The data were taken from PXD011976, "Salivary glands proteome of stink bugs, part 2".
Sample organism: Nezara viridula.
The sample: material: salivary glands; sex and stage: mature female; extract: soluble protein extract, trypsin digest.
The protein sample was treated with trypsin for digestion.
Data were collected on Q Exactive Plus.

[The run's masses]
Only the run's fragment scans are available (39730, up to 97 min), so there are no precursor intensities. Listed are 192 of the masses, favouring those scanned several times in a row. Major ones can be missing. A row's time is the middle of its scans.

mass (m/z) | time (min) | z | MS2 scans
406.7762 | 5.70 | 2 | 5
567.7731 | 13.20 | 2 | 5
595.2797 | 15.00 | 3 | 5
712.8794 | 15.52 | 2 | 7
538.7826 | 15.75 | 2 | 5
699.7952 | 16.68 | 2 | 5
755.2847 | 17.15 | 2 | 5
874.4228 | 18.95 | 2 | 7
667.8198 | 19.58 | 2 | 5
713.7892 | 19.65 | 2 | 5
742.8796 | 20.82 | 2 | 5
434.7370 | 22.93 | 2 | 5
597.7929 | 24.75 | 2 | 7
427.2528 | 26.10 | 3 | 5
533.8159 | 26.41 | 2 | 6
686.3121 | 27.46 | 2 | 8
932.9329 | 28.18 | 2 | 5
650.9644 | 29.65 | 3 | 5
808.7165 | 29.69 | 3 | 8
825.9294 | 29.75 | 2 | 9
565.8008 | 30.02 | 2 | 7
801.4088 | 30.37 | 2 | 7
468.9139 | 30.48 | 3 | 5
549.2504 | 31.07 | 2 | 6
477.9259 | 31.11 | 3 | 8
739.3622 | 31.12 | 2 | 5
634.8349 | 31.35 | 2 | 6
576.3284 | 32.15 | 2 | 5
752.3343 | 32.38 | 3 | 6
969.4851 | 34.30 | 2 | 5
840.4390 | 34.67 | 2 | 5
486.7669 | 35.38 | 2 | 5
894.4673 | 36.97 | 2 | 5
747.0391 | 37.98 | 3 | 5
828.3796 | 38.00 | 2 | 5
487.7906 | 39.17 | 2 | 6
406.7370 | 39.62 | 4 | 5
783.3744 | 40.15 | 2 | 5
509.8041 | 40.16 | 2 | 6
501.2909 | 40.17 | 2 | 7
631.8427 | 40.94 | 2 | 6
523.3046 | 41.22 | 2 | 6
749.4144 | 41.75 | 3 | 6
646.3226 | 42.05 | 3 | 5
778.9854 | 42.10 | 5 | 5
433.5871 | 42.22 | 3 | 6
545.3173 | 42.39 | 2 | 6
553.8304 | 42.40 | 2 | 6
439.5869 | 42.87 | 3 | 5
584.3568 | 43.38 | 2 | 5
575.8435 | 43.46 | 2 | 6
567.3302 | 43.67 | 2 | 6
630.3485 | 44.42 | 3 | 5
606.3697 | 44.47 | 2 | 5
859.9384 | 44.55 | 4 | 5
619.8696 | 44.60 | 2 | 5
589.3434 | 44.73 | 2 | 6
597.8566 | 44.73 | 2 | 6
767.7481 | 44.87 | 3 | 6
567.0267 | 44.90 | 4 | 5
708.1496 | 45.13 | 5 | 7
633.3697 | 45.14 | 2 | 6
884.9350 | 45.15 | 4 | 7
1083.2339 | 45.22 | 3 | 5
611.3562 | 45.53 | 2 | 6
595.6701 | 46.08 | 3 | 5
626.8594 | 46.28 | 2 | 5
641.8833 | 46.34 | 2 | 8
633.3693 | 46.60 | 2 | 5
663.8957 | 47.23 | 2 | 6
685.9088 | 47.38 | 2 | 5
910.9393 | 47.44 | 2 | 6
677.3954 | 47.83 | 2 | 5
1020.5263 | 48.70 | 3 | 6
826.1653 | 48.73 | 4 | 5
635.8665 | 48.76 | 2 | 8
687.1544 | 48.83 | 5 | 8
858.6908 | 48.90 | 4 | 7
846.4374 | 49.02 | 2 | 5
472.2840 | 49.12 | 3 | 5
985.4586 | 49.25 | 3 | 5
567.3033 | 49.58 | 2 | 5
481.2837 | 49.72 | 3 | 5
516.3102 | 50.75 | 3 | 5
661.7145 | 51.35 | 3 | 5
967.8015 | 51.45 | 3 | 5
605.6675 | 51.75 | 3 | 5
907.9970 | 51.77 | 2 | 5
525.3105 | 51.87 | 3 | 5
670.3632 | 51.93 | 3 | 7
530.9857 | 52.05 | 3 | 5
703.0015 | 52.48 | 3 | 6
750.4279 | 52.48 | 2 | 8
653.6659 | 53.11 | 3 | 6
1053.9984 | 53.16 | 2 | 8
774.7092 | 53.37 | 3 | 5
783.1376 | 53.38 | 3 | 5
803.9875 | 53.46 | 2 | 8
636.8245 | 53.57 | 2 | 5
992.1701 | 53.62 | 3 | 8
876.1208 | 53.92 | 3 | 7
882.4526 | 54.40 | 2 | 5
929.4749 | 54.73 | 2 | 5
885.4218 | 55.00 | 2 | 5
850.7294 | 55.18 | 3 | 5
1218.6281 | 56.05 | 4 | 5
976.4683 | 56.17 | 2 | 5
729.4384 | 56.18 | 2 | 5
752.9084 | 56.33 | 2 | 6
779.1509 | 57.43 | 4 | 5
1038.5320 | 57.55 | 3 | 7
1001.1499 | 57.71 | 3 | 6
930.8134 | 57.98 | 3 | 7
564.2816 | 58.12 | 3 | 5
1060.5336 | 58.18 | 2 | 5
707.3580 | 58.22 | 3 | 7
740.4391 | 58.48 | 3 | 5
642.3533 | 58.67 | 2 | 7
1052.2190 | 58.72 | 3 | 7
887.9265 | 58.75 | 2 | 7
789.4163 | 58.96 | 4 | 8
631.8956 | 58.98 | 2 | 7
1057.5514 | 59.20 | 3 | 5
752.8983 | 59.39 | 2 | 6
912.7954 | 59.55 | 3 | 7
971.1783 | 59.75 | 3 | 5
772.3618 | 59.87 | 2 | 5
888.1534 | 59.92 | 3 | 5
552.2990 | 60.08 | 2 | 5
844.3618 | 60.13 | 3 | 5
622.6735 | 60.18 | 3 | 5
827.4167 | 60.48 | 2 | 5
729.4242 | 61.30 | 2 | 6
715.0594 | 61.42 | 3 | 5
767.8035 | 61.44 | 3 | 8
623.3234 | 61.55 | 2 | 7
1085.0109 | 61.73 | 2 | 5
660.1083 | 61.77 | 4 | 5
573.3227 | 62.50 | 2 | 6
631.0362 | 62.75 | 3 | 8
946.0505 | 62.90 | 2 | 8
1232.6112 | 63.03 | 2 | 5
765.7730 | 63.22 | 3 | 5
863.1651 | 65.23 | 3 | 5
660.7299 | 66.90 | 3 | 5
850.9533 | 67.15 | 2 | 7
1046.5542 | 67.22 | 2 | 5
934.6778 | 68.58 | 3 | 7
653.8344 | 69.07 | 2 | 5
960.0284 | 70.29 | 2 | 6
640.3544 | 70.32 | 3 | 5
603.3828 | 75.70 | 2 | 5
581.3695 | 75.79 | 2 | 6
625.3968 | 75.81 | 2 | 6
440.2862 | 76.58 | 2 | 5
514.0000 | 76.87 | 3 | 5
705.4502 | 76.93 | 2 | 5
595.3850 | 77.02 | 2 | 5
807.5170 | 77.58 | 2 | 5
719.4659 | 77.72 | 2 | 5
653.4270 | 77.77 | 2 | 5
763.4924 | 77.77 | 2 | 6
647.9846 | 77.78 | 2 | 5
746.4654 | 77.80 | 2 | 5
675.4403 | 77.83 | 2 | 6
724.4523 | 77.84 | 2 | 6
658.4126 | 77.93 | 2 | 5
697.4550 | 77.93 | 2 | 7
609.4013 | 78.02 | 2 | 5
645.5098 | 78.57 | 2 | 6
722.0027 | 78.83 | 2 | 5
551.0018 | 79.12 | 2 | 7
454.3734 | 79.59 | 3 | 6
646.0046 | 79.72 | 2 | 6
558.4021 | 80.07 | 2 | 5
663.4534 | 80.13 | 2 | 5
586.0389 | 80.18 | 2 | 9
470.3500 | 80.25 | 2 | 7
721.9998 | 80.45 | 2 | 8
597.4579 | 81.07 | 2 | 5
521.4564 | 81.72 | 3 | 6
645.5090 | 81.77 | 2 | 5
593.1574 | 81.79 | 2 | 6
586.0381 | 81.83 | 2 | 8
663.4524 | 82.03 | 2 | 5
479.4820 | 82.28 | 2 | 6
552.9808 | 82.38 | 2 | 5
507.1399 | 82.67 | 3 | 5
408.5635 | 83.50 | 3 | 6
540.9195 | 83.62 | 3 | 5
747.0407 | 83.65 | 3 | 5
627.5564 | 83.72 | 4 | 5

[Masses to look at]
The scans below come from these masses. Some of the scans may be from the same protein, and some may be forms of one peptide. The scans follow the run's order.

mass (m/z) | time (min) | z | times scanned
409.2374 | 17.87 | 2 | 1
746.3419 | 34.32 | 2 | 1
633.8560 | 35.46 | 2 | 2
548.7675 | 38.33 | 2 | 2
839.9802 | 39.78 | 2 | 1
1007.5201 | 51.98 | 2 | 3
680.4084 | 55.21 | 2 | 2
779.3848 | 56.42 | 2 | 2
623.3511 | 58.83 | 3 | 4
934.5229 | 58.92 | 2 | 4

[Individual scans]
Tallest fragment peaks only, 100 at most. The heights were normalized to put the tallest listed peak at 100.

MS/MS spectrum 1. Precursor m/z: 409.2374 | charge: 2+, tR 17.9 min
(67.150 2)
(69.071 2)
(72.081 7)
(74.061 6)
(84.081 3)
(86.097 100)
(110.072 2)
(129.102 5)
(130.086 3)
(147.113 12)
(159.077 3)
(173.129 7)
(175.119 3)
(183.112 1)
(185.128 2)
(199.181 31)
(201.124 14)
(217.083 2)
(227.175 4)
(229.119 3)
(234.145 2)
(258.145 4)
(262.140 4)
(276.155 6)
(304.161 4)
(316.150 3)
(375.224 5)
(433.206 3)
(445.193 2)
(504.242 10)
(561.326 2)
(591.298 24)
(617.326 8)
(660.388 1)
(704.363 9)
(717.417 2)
First choice: LITDVEK
Assignment confidence: 70%
From: Protein transport protein Sec24C (NEZAVI_LOCUS12574, A0A9P0HLV5), if the peptide is right
Explained peaks: 147.113: y1, 276.155: y2, 375.224: y3, 591.298: y5, 227.175: b2, 129.102: y1-H2O, 130.086: y1-NH3, 258.145: y2-H2O, 199.181: a2, 201.124: internal-VE-CO, 217.083: internal-TD, 229.119: internal-VE, 316.150: internal-TDV, 445.193: internal-TDVE, 72.081: V immonium, 74.061: T immonium, 84.081: K-NH3 immonium, 86.097: L/I immonium

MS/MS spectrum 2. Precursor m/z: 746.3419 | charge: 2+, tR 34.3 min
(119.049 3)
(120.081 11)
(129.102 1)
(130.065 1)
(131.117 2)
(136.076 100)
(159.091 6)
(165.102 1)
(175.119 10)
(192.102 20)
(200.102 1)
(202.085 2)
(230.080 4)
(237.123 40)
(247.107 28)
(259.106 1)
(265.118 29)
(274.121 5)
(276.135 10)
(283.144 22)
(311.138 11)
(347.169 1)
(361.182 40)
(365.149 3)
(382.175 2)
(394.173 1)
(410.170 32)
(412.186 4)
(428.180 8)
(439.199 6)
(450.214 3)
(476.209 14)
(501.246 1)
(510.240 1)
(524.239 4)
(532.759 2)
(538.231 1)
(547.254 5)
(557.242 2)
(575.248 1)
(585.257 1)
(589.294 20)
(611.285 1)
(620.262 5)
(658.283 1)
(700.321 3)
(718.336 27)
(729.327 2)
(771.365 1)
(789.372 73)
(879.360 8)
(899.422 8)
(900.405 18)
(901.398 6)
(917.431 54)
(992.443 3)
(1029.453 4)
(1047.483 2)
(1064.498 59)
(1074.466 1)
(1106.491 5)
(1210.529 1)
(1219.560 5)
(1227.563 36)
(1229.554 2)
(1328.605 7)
First choice: YTYFQAELDGER
Assignment confidence: 99%
From: Protein transport protein Sec24C (NEZAVI_LOCUS12574, A0A9P0HLV5)
Explained peaks: 175.119: y1, 361.182: y3, 476.209: y4, 589.294: y5, 718.336: y6, 789.372: y7, 917.431: y8, 1064.498: y9, 1227.563: y10, 1328.605: y11, 265.118: b2, 428.180: b3, 575.248: b4, 700.321: y6-H2O, 771.365: y7-H2O, 899.422: y8-H2O, 900.405: y8-NH3, 450.214: y8-H2O²⁺, 524.239: y9-NH3²⁺, 1210.529: y10-NH3, 247.107: b2-H2O, 410.170: b3-H2O, 557.242: b4-H2O, 237.123: a2, 547.254: a4, 200.102: internal-QA, 276.135: internal-FQ, 283.144: internal-YF-CO, 311.138: internal-YF, 394.173: internal-TYF-H2O, 412.186: internal-TYF, 439.199: internal-YFQ, 120.081: F immonium, 136.076: Y immonium
Another precursor seems to contribute: LC(cam)LNIC(cam)VGESGDR, charge 2, m/z 746.85; its peaks: 274.121: b2, 347.169: y3, 501.246: b4, 620.262: y6, 879.360: y8, 992.443: y9, 1106.491: y10

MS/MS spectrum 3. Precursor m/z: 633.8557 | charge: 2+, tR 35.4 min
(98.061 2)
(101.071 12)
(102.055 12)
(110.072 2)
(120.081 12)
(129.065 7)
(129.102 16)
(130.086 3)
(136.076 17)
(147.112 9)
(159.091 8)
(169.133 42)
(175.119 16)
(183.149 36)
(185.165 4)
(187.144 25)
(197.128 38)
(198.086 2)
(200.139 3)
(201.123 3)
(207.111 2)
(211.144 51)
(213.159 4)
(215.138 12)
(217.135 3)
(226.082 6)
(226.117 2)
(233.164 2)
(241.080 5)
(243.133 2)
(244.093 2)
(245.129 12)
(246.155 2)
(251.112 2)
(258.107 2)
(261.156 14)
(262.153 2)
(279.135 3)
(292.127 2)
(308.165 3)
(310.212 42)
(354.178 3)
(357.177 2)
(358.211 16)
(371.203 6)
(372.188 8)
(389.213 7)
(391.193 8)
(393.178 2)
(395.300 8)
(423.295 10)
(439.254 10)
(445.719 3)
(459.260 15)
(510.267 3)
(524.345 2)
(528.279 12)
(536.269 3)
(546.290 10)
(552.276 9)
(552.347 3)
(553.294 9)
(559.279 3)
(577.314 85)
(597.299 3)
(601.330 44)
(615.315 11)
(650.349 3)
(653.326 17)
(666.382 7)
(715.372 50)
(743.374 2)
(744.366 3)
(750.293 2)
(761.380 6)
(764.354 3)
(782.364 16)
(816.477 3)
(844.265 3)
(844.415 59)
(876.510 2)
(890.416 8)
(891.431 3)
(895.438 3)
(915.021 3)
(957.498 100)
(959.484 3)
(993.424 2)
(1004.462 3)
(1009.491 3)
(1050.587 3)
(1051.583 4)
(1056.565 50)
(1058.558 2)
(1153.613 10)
First choice: LPVLENPISER
Assignment confidence: 99%
From: Protein transport protein Sec24C (NEZAVI_LOCUS12574, A0A9P0HLV5)
Explained peaks: 175.119: y1, 391.193: y3, 601.330: y5, 715.372: y6, 844.415: y7, 957.498: y8, 1056.565: y9, 1153.613: y10, 577.314: y10²⁺, 211.144: b2, 310.212: b3, 423.295: b4, 666.382: b6, 876.510: b8, 183.149: a2, 395.300: a4, 169.133: internal-PV-CO, 185.165: internal-VL-CO, 197.128: internal-PV, 201.123: internal-IS, 213.159: internal-VL, 215.138: internal-LE-CO, 226.082: internal-EN-H2O, 243.133: internal-LE, 244.093: internal-EN, 357.177: internal-LEN, 439.254: internal-PVLE, 553.294: internal-PVLEN, 650.349: internal-PVLENP, 102.055: E immonium

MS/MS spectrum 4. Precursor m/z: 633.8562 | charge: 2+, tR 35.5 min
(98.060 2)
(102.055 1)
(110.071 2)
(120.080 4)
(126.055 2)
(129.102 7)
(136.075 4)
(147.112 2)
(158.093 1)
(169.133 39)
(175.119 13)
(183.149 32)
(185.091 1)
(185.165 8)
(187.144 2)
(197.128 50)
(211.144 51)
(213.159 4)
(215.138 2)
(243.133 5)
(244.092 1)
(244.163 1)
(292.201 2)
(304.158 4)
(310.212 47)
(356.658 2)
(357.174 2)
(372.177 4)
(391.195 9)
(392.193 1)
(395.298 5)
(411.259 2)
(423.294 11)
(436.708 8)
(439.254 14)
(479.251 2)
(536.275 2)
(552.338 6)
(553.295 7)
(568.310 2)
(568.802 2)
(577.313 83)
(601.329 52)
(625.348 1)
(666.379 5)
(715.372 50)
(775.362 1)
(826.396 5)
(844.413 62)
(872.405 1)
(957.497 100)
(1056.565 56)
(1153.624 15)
The same precursor as scan 3 and at about the same time. Recurring here: that scan's y3, y5, y6, y7, y8, y9, y10 and y10²⁺.
First choice: LPVLENPISER
Assignment confidence: 99%
From: Protein transport protein Sec24C (NEZAVI_LOCUS12574, A0A9P0HLV5)
Explained peaks: 175.119: y1, 304.158: y2, 391.195: y3, 601.329: y5, 715.372: y6, 844.413: y7, 957.497: y8, 479.251: y8²⁺, 1056.565: y9, 1153.624: y10, 577.313: y10²⁺, 211.144: b2, 310.212: b3, 423.294: b4, 552.338: b5, 666.379: b6, 158.093: y1-NH3, 826.396: y7-H2O, 568.310: y10-H2O²⁺, 568.802: y10-NH3²⁺, 292.201: b3-H2O, 183.149: a2, 395.298: a4, 625.348: parent-NH3²⁺, 169.133: internal-PV-CO, 185.165: internal-VL-CO, 197.128: internal-PV, 213.159: internal-VL, 215.138: internal-LE-CO, 243.133: internal-LE, 244.092: internal-EN, 357.174: internal-LEN, 439.254: internal-PVLE, 553.295: internal-PVLEN, 102.055: E immonium

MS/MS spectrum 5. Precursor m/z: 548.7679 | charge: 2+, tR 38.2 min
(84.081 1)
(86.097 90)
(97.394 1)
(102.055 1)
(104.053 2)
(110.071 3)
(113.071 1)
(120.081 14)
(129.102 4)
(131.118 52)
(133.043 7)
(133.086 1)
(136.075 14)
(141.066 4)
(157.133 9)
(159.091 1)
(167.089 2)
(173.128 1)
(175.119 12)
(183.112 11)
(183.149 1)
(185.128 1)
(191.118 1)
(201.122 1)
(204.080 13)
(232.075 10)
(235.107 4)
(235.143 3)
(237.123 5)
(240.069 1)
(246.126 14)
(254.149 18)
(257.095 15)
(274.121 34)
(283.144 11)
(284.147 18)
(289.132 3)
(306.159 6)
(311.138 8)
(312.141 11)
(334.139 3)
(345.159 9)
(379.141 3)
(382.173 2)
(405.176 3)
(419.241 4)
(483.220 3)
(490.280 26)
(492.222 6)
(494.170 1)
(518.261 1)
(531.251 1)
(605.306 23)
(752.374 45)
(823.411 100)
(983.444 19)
First choice: LC(cam)AFDAIMR
Assignment confidence: 99%
From: Protein transport protein Sec24C (NEZAVI_LOCUS12574, A0A9P0HLV5)
Explained peaks: 175.119: y1, 306.159: y2, 419.241: y3, 490.280: y4, 605.306: y5, 752.374: y6, 823.411: y7, 983.444: y8, 274.121: b2, 345.159: b3, 492.222: b4, 289.132: y2-NH3, 483.220: y8-H2O²⁺, 246.126: a2, 157.133: internal-AI-CO, 185.128: internal-AI, 204.080: internal-C(cam)A-CO, 232.075: internal-C(cam)A, 334.139: internal-AFD, 379.141: internal-C(cam)AF, 405.176: internal-AFDA, 494.170: internal-C(cam)AFD, 86.097: L/I immonium, 104.053: M immonium, 120.081: F immonium, 133.043: C(cam) immonium

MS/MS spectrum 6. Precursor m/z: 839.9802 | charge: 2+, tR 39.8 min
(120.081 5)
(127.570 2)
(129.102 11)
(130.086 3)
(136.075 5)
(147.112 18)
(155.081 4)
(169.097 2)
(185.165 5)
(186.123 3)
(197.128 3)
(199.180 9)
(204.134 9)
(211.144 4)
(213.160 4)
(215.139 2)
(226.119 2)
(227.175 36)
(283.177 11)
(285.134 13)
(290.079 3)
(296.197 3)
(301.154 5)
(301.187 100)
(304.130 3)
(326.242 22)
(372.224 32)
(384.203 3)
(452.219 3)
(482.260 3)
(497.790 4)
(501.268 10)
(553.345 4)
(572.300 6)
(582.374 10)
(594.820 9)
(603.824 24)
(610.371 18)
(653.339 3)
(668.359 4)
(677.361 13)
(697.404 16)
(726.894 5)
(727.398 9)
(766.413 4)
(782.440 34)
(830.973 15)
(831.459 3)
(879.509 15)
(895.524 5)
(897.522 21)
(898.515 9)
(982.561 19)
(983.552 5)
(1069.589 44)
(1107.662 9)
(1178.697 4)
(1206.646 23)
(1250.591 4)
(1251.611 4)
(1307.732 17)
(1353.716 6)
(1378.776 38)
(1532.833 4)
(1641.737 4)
First choice: LLVFHSSLPIAEAPGK
Assignment confidence: 99%
From: Protein transport protein Sec24C (NEZAVI_LOCUS12574, A0A9P0HLV5)
Explained peaks: 147.112: y1, 204.134: y2, 301.187: y3, 372.224: y4, 501.268: y5, 572.300: y6, 782.440: y8, 895.524: y9, 982.561: y10, 1069.589: y11, 1206.646: y12, 603.824: y12²⁺, 1353.716: y13, 677.361: y13²⁺, 726.894: y14²⁺, 227.175: b2, 326.242: b3, 610.371: b5, 697.404: b6, 897.522: b8, 497.790: b9²⁺, 1107.662: b10, 1178.697: b11, 1307.732: b12, 1378.776: b13, 1532.833: b15, 129.102: y1-H2O, 130.086: y1-NH3, 186.123: y2-H2O, 283.177: y3-H2O, 668.359: y7-NH3, 594.820: y12-H2O²⁺, 879.509: b8-H2O, 199.180: a2, 582.374: a5, 830.973: parent-H2O²⁺, 831.459: parent-NH3²⁺, 155.081: internal-PG, 169.097: internal-AP, 185.165: internal-LV-CO, 211.144: internal-LP, 213.160: internal-LV, 226.119: internal-APG, 285.134: internal-FH, 384.203: internal-VFH, 482.260: internal-PIAEA, 120.081: F immonium, 727.398: y14²⁺ iso1

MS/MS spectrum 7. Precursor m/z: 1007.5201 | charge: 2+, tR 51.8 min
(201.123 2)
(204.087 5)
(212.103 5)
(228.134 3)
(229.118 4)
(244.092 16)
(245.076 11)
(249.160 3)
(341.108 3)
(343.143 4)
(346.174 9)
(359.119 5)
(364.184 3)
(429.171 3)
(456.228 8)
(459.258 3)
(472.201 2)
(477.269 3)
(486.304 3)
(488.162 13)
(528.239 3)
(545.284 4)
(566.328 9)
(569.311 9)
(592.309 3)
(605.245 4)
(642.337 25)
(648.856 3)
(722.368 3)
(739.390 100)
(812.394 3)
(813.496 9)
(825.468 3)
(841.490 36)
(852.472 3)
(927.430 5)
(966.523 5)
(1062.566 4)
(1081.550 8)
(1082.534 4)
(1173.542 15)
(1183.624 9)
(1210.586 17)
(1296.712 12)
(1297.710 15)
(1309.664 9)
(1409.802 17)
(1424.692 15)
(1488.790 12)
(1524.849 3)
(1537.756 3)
First choice: LYSLLDVEDNLPPPC(cam)IR
Assignment confidence: 99%
From: Protein transport protein Sec24C (NEZAVI_LOCUS12574, A0A9P0HLV5)
Explained peaks: 545.284: y4, 642.337: y5, 739.390: y6, 852.472: y7, 966.523: y8, 1081.550: y9, 1210.586: y10, 1309.664: y11, 1424.692: y12, 1537.756: y13, 364.184: b3, 477.269: b4, 722.368: y6-NH3, 346.174: b3-H2O, 459.258: b4-H2O, 249.160: a2, 201.123: internal-SL, 228.134: internal-NL, 229.118: internal-LD, 245.076: internal-ED, 341.108: internal-EDN-H2O, 359.119: internal-EDN, 472.201: internal-EDNL

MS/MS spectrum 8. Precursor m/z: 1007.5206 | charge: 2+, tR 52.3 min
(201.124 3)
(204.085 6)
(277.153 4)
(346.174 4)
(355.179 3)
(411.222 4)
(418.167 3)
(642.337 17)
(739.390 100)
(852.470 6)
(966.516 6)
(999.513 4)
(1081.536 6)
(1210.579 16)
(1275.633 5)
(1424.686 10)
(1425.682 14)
The same precursor as scan 7 and at about the same time. The peaks in common include that scan's y5, y6, y7, y8, y9, y10 and y12.
First choice: LYSLLDVEDNLPPPC(cam)IR
Assignment confidence: 99%
From: Protein transport protein Sec24C (NEZAVI_LOCUS12574, A0A9P0HLV5)
Explained peaks: 642.337: y5, 739.390: y6, 852.470: y7, 966.516: y8, 1081.536: y9, 1210.579: y10, 1424.686: y12, 277.153: b2, 1275.633: b11, 346.174: b3-H2O, 201.124: internal-SL, 1425.682: y12 iso1

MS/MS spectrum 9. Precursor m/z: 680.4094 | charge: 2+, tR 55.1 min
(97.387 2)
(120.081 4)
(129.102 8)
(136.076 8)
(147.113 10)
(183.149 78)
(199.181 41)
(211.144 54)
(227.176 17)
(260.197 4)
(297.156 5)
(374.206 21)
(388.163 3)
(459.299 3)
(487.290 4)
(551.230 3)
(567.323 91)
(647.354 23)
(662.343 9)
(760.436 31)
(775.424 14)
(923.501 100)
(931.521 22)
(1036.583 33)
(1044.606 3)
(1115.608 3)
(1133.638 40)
First choice: LLPLYINC(cam)LLK
Assignment confidence: 99%
From: Protein transport protein Sec24C (NEZAVI_LOCUS12574, A0A9P0HLV5)
Explained peaks: 147.113: y1, 260.197: y2, 647.354: y5, 760.436: y6, 923.501: y7, 1036.583: y8, 1133.638: y9, 567.323: y9²⁺, 227.176: b2, 129.102: y1-H2O, 199.181: a2, 183.149: internal-LP-CO, 211.144: internal-LP, 374.206: internal-PLY, 388.163: internal-INC(cam), 487.290: internal-LPLY, 551.230: internal-YINC(cam), 136.076: Y immonium

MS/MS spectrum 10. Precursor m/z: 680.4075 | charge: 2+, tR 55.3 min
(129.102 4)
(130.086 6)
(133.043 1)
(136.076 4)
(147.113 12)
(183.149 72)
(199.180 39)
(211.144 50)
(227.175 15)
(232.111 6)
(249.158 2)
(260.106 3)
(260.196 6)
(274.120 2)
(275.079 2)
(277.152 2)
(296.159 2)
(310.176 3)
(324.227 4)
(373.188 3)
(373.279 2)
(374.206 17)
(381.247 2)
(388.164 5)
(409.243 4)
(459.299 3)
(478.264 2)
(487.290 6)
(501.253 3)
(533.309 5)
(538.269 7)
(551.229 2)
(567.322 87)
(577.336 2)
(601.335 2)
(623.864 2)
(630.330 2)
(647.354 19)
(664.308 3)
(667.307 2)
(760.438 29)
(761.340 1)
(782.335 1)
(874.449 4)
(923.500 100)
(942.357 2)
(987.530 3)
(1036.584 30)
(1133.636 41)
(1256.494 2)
Same precursor as scan 9 and at about the same time. Shared peaks include that scan's y1, y2, y5, y6, y7, y8, y9 and y9²⁺.
First choice: LLPLYINC(cam)LLK
Assignment confidence: 99%
From: Protein transport protein Sec24C (NEZAVI_LOCUS12574, A0A9P0HLV5)
Explained peaks: 147.113: y1, 260.196: y2, 373.279: y3, 533.309: y4, 647.354: y5, 760.438: y6, 923.500: y7, 1036.584: y8, 1133.636: y9, 567.322: y9²⁺, 623.864: y10²⁺, 227.175: b2, 324.227: b3, 987.530: b8, 129.102: y1-H2O, 130.086: y1-NH3, 630.330: y5-NH3, 199.180: a2, 183.149: internal-LP-CO, 211.144: internal-LP, 249.158: internal-LY-CO, 274.120: internal-C(cam)L, 275.079: internal-NC(cam), 277.152: internal-LY, 374.206: internal-PLY, 388.164: internal-INC(cam), 487.290: internal-LPLY, 551.229: internal-YINC(cam), 601.335: internal-PLYIN, 133.043: C(cam) immonium, 136.076: Y immonium

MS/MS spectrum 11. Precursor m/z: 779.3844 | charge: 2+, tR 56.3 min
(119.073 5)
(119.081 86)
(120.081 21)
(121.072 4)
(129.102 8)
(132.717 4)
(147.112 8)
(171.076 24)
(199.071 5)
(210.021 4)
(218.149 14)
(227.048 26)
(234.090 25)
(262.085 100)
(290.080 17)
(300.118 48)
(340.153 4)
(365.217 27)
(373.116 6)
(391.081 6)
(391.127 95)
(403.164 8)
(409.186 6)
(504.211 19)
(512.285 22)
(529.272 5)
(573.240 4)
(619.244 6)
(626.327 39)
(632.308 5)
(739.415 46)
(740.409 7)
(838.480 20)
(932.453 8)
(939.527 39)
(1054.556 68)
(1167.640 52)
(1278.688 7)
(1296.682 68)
First choice: TC(cam)ELDTVINFFAK
Assignment confidence: 99%
From: Protein transport protein Sec24C (NEZAVI_LOCUS12574, A0A9P0HLV5)
Explained peaks: 147.112: y1, 218.149: y2, 365.217: y3, 512.285: y4, 626.327: y5, 739.415: y6, 838.480: y7, 939.527: y8, 1054.556: y9, 1167.640: y10, 1296.682: y11, 262.085: b2, 391.127: b3, 504.211: b4, 619.244: b5, 129.102: y1-H2O, 373.116: b3-H2O, 234.090: a2, 290.080: internal-C(cam)E, 403.164: internal-C(cam)EL, 409.186: internal-NFF, 120.081: F immonium

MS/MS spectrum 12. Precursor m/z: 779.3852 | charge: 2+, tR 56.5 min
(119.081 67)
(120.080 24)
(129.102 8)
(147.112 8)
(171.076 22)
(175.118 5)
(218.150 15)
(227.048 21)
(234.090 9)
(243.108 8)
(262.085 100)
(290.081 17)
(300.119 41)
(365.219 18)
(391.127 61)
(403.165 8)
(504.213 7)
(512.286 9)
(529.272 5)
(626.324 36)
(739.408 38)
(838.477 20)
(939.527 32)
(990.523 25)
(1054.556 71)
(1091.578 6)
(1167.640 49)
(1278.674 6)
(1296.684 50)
Same precursor as scan 11 and at about the same time. Recurring here: that scan's y4, y5, y6, y7, y8, y9, y10 and y11.
First choice: TC(cam)ELDTVINFFAK
Assignment confidence: 99%
From: Protein transport protein Sec24C (NEZAVI_LOCUS12574, A0A9P0HLV5)
Explained peaks: 147.112: y1, 218.150: y2, 365.219: y3, 512.286: y4, 626.324: y5, 739.408: y6, 838.477: y7, 939.527: y8, 1054.556: y9, 1167.640: y10, 1296.684: y11, 262.085: b2, 391.127: b3, 504.213: b4, 129.102: y1-H2O, 1278.674: y11-H2O, 234.090: a2, 290.081: internal-C(cam)E, 403.165: internal-C(cam)EL, 120.080: F immonium

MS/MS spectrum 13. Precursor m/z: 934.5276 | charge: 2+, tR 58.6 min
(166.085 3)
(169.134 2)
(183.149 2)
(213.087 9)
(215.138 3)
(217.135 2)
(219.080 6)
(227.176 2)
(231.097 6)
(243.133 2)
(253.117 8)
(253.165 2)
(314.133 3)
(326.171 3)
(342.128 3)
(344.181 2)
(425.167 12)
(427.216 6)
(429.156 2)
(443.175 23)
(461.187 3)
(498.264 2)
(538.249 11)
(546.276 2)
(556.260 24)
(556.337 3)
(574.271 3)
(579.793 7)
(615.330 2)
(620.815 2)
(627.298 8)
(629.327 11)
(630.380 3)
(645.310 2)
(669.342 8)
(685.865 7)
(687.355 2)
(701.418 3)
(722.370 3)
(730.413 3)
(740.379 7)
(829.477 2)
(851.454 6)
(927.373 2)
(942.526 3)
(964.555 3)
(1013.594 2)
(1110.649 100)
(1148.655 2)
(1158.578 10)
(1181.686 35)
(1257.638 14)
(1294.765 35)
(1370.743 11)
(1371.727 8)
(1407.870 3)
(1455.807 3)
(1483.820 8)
First choice: ETETILAPAIQAGLEALK
Assignment confidence: 90%
From: Protein transport protein Sec24C (NEZAVI_LOCUS12574, A0A9P0HLV5)
Explained peaks: 630.380: y6, 701.418: y7, 829.477: y8, 1013.594: y10, 1110.649: y11, 1181.686: y12, 1294.765: y13, 231.097: b2, 461.187: b4, 574.271: b5, 687.355: b6, 556.337: y5-NH3, 213.087: b2-H2O, 342.128: b3-H2O, 443.175: b4-H2O, 556.260: b5-H2O, 669.342: b6-H2O, 740.379: b7-H2O, 546.276: a5, 215.138: internal-TI, 227.176: internal-IL, 243.133: internal-LE, 326.171: internal-ETI-H2O, 344.181: internal-ETI

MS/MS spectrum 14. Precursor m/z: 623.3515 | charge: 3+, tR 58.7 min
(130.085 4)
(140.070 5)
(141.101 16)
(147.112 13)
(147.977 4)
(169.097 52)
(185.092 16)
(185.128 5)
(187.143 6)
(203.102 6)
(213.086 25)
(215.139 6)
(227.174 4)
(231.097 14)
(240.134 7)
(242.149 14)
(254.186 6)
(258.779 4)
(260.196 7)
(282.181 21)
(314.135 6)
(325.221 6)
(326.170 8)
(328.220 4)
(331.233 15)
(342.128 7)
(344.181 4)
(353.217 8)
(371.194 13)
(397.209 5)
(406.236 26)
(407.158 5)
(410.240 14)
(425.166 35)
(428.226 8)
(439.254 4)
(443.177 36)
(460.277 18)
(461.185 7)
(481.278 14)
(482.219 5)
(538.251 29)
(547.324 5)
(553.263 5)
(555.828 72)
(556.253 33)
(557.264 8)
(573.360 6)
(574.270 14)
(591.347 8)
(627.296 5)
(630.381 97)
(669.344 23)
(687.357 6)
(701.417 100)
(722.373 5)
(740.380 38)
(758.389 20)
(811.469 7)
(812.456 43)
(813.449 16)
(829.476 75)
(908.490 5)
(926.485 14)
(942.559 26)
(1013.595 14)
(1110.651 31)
Same neutral mass as scan 13, at another charge and at about the same time. Shared peaks include that scan's b4, b5, b6, y6, y7, y8, y10 and y11.
First choice: ETETILAPAIQAGLEALK
Assignment confidence: 99%
From: Protein transport protein Sec24C (NEZAVI_LOCUS12574, A0A9P0HLV5)
Explained peaks: 147.112: y1, 260.196: y2, 331.233: y3, 460.277: y4, 573.360: y5, 630.381: y6, 701.417: y7, 829.476: y8, 942.559: y9, 1013.595: y10, 1110.651: y11, 555.828: y11²⁺, 591.347: y12²⁺, 231.097: b2, 461.185: b4, 574.270: b5, 687.357: b6, 758.389: b7, 926.485: b9, 130.085: y1-NH3, 811.469: y8-H2O, 812.456: y8-NH3, 406.236: y8-H2O²⁺, 213.086: b2-H2O, 342.128: b3-H2O, 443.177: b4-H2O, 669.344: b6-H2O, 740.380: b7-H2O, 203.102: a2, 141.101: internal-AP-CO, 169.097: internal-AP, 185.128: internal-LA, 187.143: internal-TI-CO, 215.139: internal-TI, 227.174: internal-IL, 240.134: internal-APA, 242.149: internal-IQ, 282.181: internal-LAP, 326.170: internal-ETI-H2O, 328.220: internal-TIL, 344.181: internal-ETI, 353.217: internal-LAPA, 371.194: internal-AGLE, 410.240: internal-PAIQ, 481.278: internal-PAIQA

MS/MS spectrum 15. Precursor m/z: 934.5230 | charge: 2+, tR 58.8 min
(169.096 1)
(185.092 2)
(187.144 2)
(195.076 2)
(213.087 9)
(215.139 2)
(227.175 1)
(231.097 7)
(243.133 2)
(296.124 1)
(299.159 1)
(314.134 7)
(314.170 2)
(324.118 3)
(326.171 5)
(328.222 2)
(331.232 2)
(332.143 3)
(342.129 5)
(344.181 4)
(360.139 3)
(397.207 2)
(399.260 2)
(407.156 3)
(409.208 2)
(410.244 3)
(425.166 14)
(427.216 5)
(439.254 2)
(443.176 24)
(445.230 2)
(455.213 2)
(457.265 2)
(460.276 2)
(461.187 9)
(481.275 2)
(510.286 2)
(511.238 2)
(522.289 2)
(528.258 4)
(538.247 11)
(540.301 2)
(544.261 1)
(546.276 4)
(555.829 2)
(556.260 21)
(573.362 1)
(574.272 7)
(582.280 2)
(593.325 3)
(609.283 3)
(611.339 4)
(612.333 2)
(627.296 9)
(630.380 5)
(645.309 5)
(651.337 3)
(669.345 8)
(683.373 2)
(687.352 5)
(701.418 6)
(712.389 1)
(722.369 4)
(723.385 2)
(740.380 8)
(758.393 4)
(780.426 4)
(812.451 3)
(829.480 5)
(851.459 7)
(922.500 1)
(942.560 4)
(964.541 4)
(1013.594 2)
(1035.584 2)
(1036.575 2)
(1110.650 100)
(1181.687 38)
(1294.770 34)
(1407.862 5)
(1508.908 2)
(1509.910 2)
The same neutral mass as scan 14, at another charge and at about the same time. Recurring here: scan 14's y5, y6, y7, y8, y9, y10, y11 and y11²⁺.
First choice: ETETILAPAIQAGLEALK
Assignment confidence: 99%
From: Protein transport protein Sec24C (NEZAVI_LOCUS12574, A0A9P0HLV5)
Explained peaks: 331.232: y3, 460.276: y4, 573.362: y5, 630.380: y6, 701.418: y7, 829.480: y8, 942.560: y9, 1013.594: y10, 1110.650: y11, 555.829: y11²⁺, 1181.687: y12, 1294.770: y13, 1407.862: y14, 1508.908: y15, 231.097: b2, 360.139: b3, 461.187: b4, 574.272: b5, 687.352: b6, 758.393: b7, 812.451: y8-NH3, 213.087: b2-H2O, 342.129: b3-H2O, 443.176: b4-H2O, 556.260: b5-H2O, 669.345: b6-H2O, 740.380: b7-H2O, 332.143: a3, 546.276: a5, 169.096: internal-AP, 187.144: internal-TI-CO, 215.139: internal-TI, 227.175: internal-IL, 243.133: internal-LE, 314.170: internal-LEA, 326.171: internal-ETI-H2O, 328.222: internal-TIL, 344.181: internal-ETI, 399.260: internal-TILA, 445.230: internal-TETI, 457.265: internal-ETIL, 481.275: internal-PAIQA, 1509.910: y15 iso1

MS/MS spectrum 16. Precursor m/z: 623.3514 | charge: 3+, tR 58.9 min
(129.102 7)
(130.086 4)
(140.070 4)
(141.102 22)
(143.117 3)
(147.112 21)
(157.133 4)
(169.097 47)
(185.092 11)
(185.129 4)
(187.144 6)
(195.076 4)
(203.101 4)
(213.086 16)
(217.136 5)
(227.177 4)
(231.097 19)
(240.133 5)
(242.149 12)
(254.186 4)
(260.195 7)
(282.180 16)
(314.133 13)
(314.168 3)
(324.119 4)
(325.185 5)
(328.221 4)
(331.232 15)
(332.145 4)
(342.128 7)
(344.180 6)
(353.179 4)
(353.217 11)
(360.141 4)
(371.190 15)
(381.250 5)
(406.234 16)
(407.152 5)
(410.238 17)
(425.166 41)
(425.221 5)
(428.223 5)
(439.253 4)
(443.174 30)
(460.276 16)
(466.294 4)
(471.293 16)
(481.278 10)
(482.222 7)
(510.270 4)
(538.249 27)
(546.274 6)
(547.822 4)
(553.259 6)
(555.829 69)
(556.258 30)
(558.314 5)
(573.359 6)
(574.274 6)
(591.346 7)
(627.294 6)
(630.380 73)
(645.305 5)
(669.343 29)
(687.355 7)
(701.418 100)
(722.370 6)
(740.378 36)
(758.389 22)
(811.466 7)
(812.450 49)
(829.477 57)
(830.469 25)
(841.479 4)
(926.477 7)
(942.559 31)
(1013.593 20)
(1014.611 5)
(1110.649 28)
The same precursor as scan 14 and at about the same time. Recurring here: scan 14's y6, y7, y8, y9, y10, y11, y11²⁺ and y12²⁺.
First choice: ETETILAPAIQAGLEALK
Assignment confidence: 99%
From: Protein transport protein Sec24C (NEZAVI_LOCUS12574, A0A9P0HLV5)
Explained peaks: 147.112: y1, 260.195: y2, 331.232: y3, 460.276: y4, 573.359: y5, 630.380: y6, 701.418: y7, 829.477: y8, 942.559: y9, 1013.593: y10, 1110.649: y11, 555.829: y11²⁺, 591.346: y12²⁺, 231.097: b2, 360.141: b3, 574.274: b5, 687.355: b6, 758.389: b7, 926.477: b9, 129.102: y1-H2O, 130.086: y1-NH3, 811.466: y8-H2O, 812.450: y8-NH3, 406.234: y8-H2O²⁺, 213.086: b2-H2O, 342.128: b3-H2O, 443.174: b4-H2O, 556.258: b5-H2O, 669.343: b6-H2O, 740.378: b7-H2O, 203.101: a2, 332.145: a3, 546.274: a5, 141.102: internal-AP-CO, 157.133: internal-LA-CO, 169.097: internal-AP, 185.129: internal-LA, 227.177: internal-IL, 240.133: internal-APA, 242.149: internal-IQ, 282.180: internal-LAP, 314.168: internal-LEA, 328.221: internal-TIL, 344.180: internal-ETI, 353.217: internal-LAPA, 371.190: internal-AGLE, 410.238: internal-PAIQ, 481.278: internal-PAIQA

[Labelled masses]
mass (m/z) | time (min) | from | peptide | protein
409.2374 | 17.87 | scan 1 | LITDVEK (uncertain) | Protein transport protein Sec24C (A0A9P0HLV5), if the peptide is right
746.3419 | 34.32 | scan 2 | YTYFQAELDGER | Protein transport protein Sec24C (A0A9P0HLV5)
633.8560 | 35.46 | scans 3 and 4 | LPVLENPISER | Protein transport protein Sec24C (A0A9P0HLV5)
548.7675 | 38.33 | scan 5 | LC(cam)AFDAIMR | Protein transport protein Sec24C (A0A9P0HLV5)
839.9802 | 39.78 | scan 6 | LLVFHSSLPIAEAPGK | Protein transport protein Sec24C (A0A9P0HLV5)
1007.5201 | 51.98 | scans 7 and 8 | LYSLLDVEDNLPPPC(cam)IR | Protein transport protein Sec24C (A0A9P0HLV5)
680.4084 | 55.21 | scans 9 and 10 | LLPLYINC(cam)LLK | Protein transport protein Sec24C (A0A9P0HLV5)
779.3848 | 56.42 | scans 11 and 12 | TC(cam)ELDTVINFFAK | Protein transport protein Sec24C (A0A9P0HLV5)
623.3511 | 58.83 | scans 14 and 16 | ETETILAPAIQAGLEALK | Protein transport protein Sec24C (A0A9P0HLV5)
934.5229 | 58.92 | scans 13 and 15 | ETETILAPAIQAGLEALK | Protein transport protein Sec24C (A0A9P0HLV5)

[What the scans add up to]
- Scans 2, 3, 4, 5, 6, 7, 8, 9, 10, 11, 12, 13, 14, 15 and 16: 8 peptides of Protein transport protein Sec24C (NEZAVI_LOCUS12574, A0A9P0HLV5). These scans cover residues 780-797, 805-820, 889-900, 912-920, 1007-1019, 1069-1079, 1117-1133 and 1185-1195 of its 1258 residues. Scan 1 may belong here too.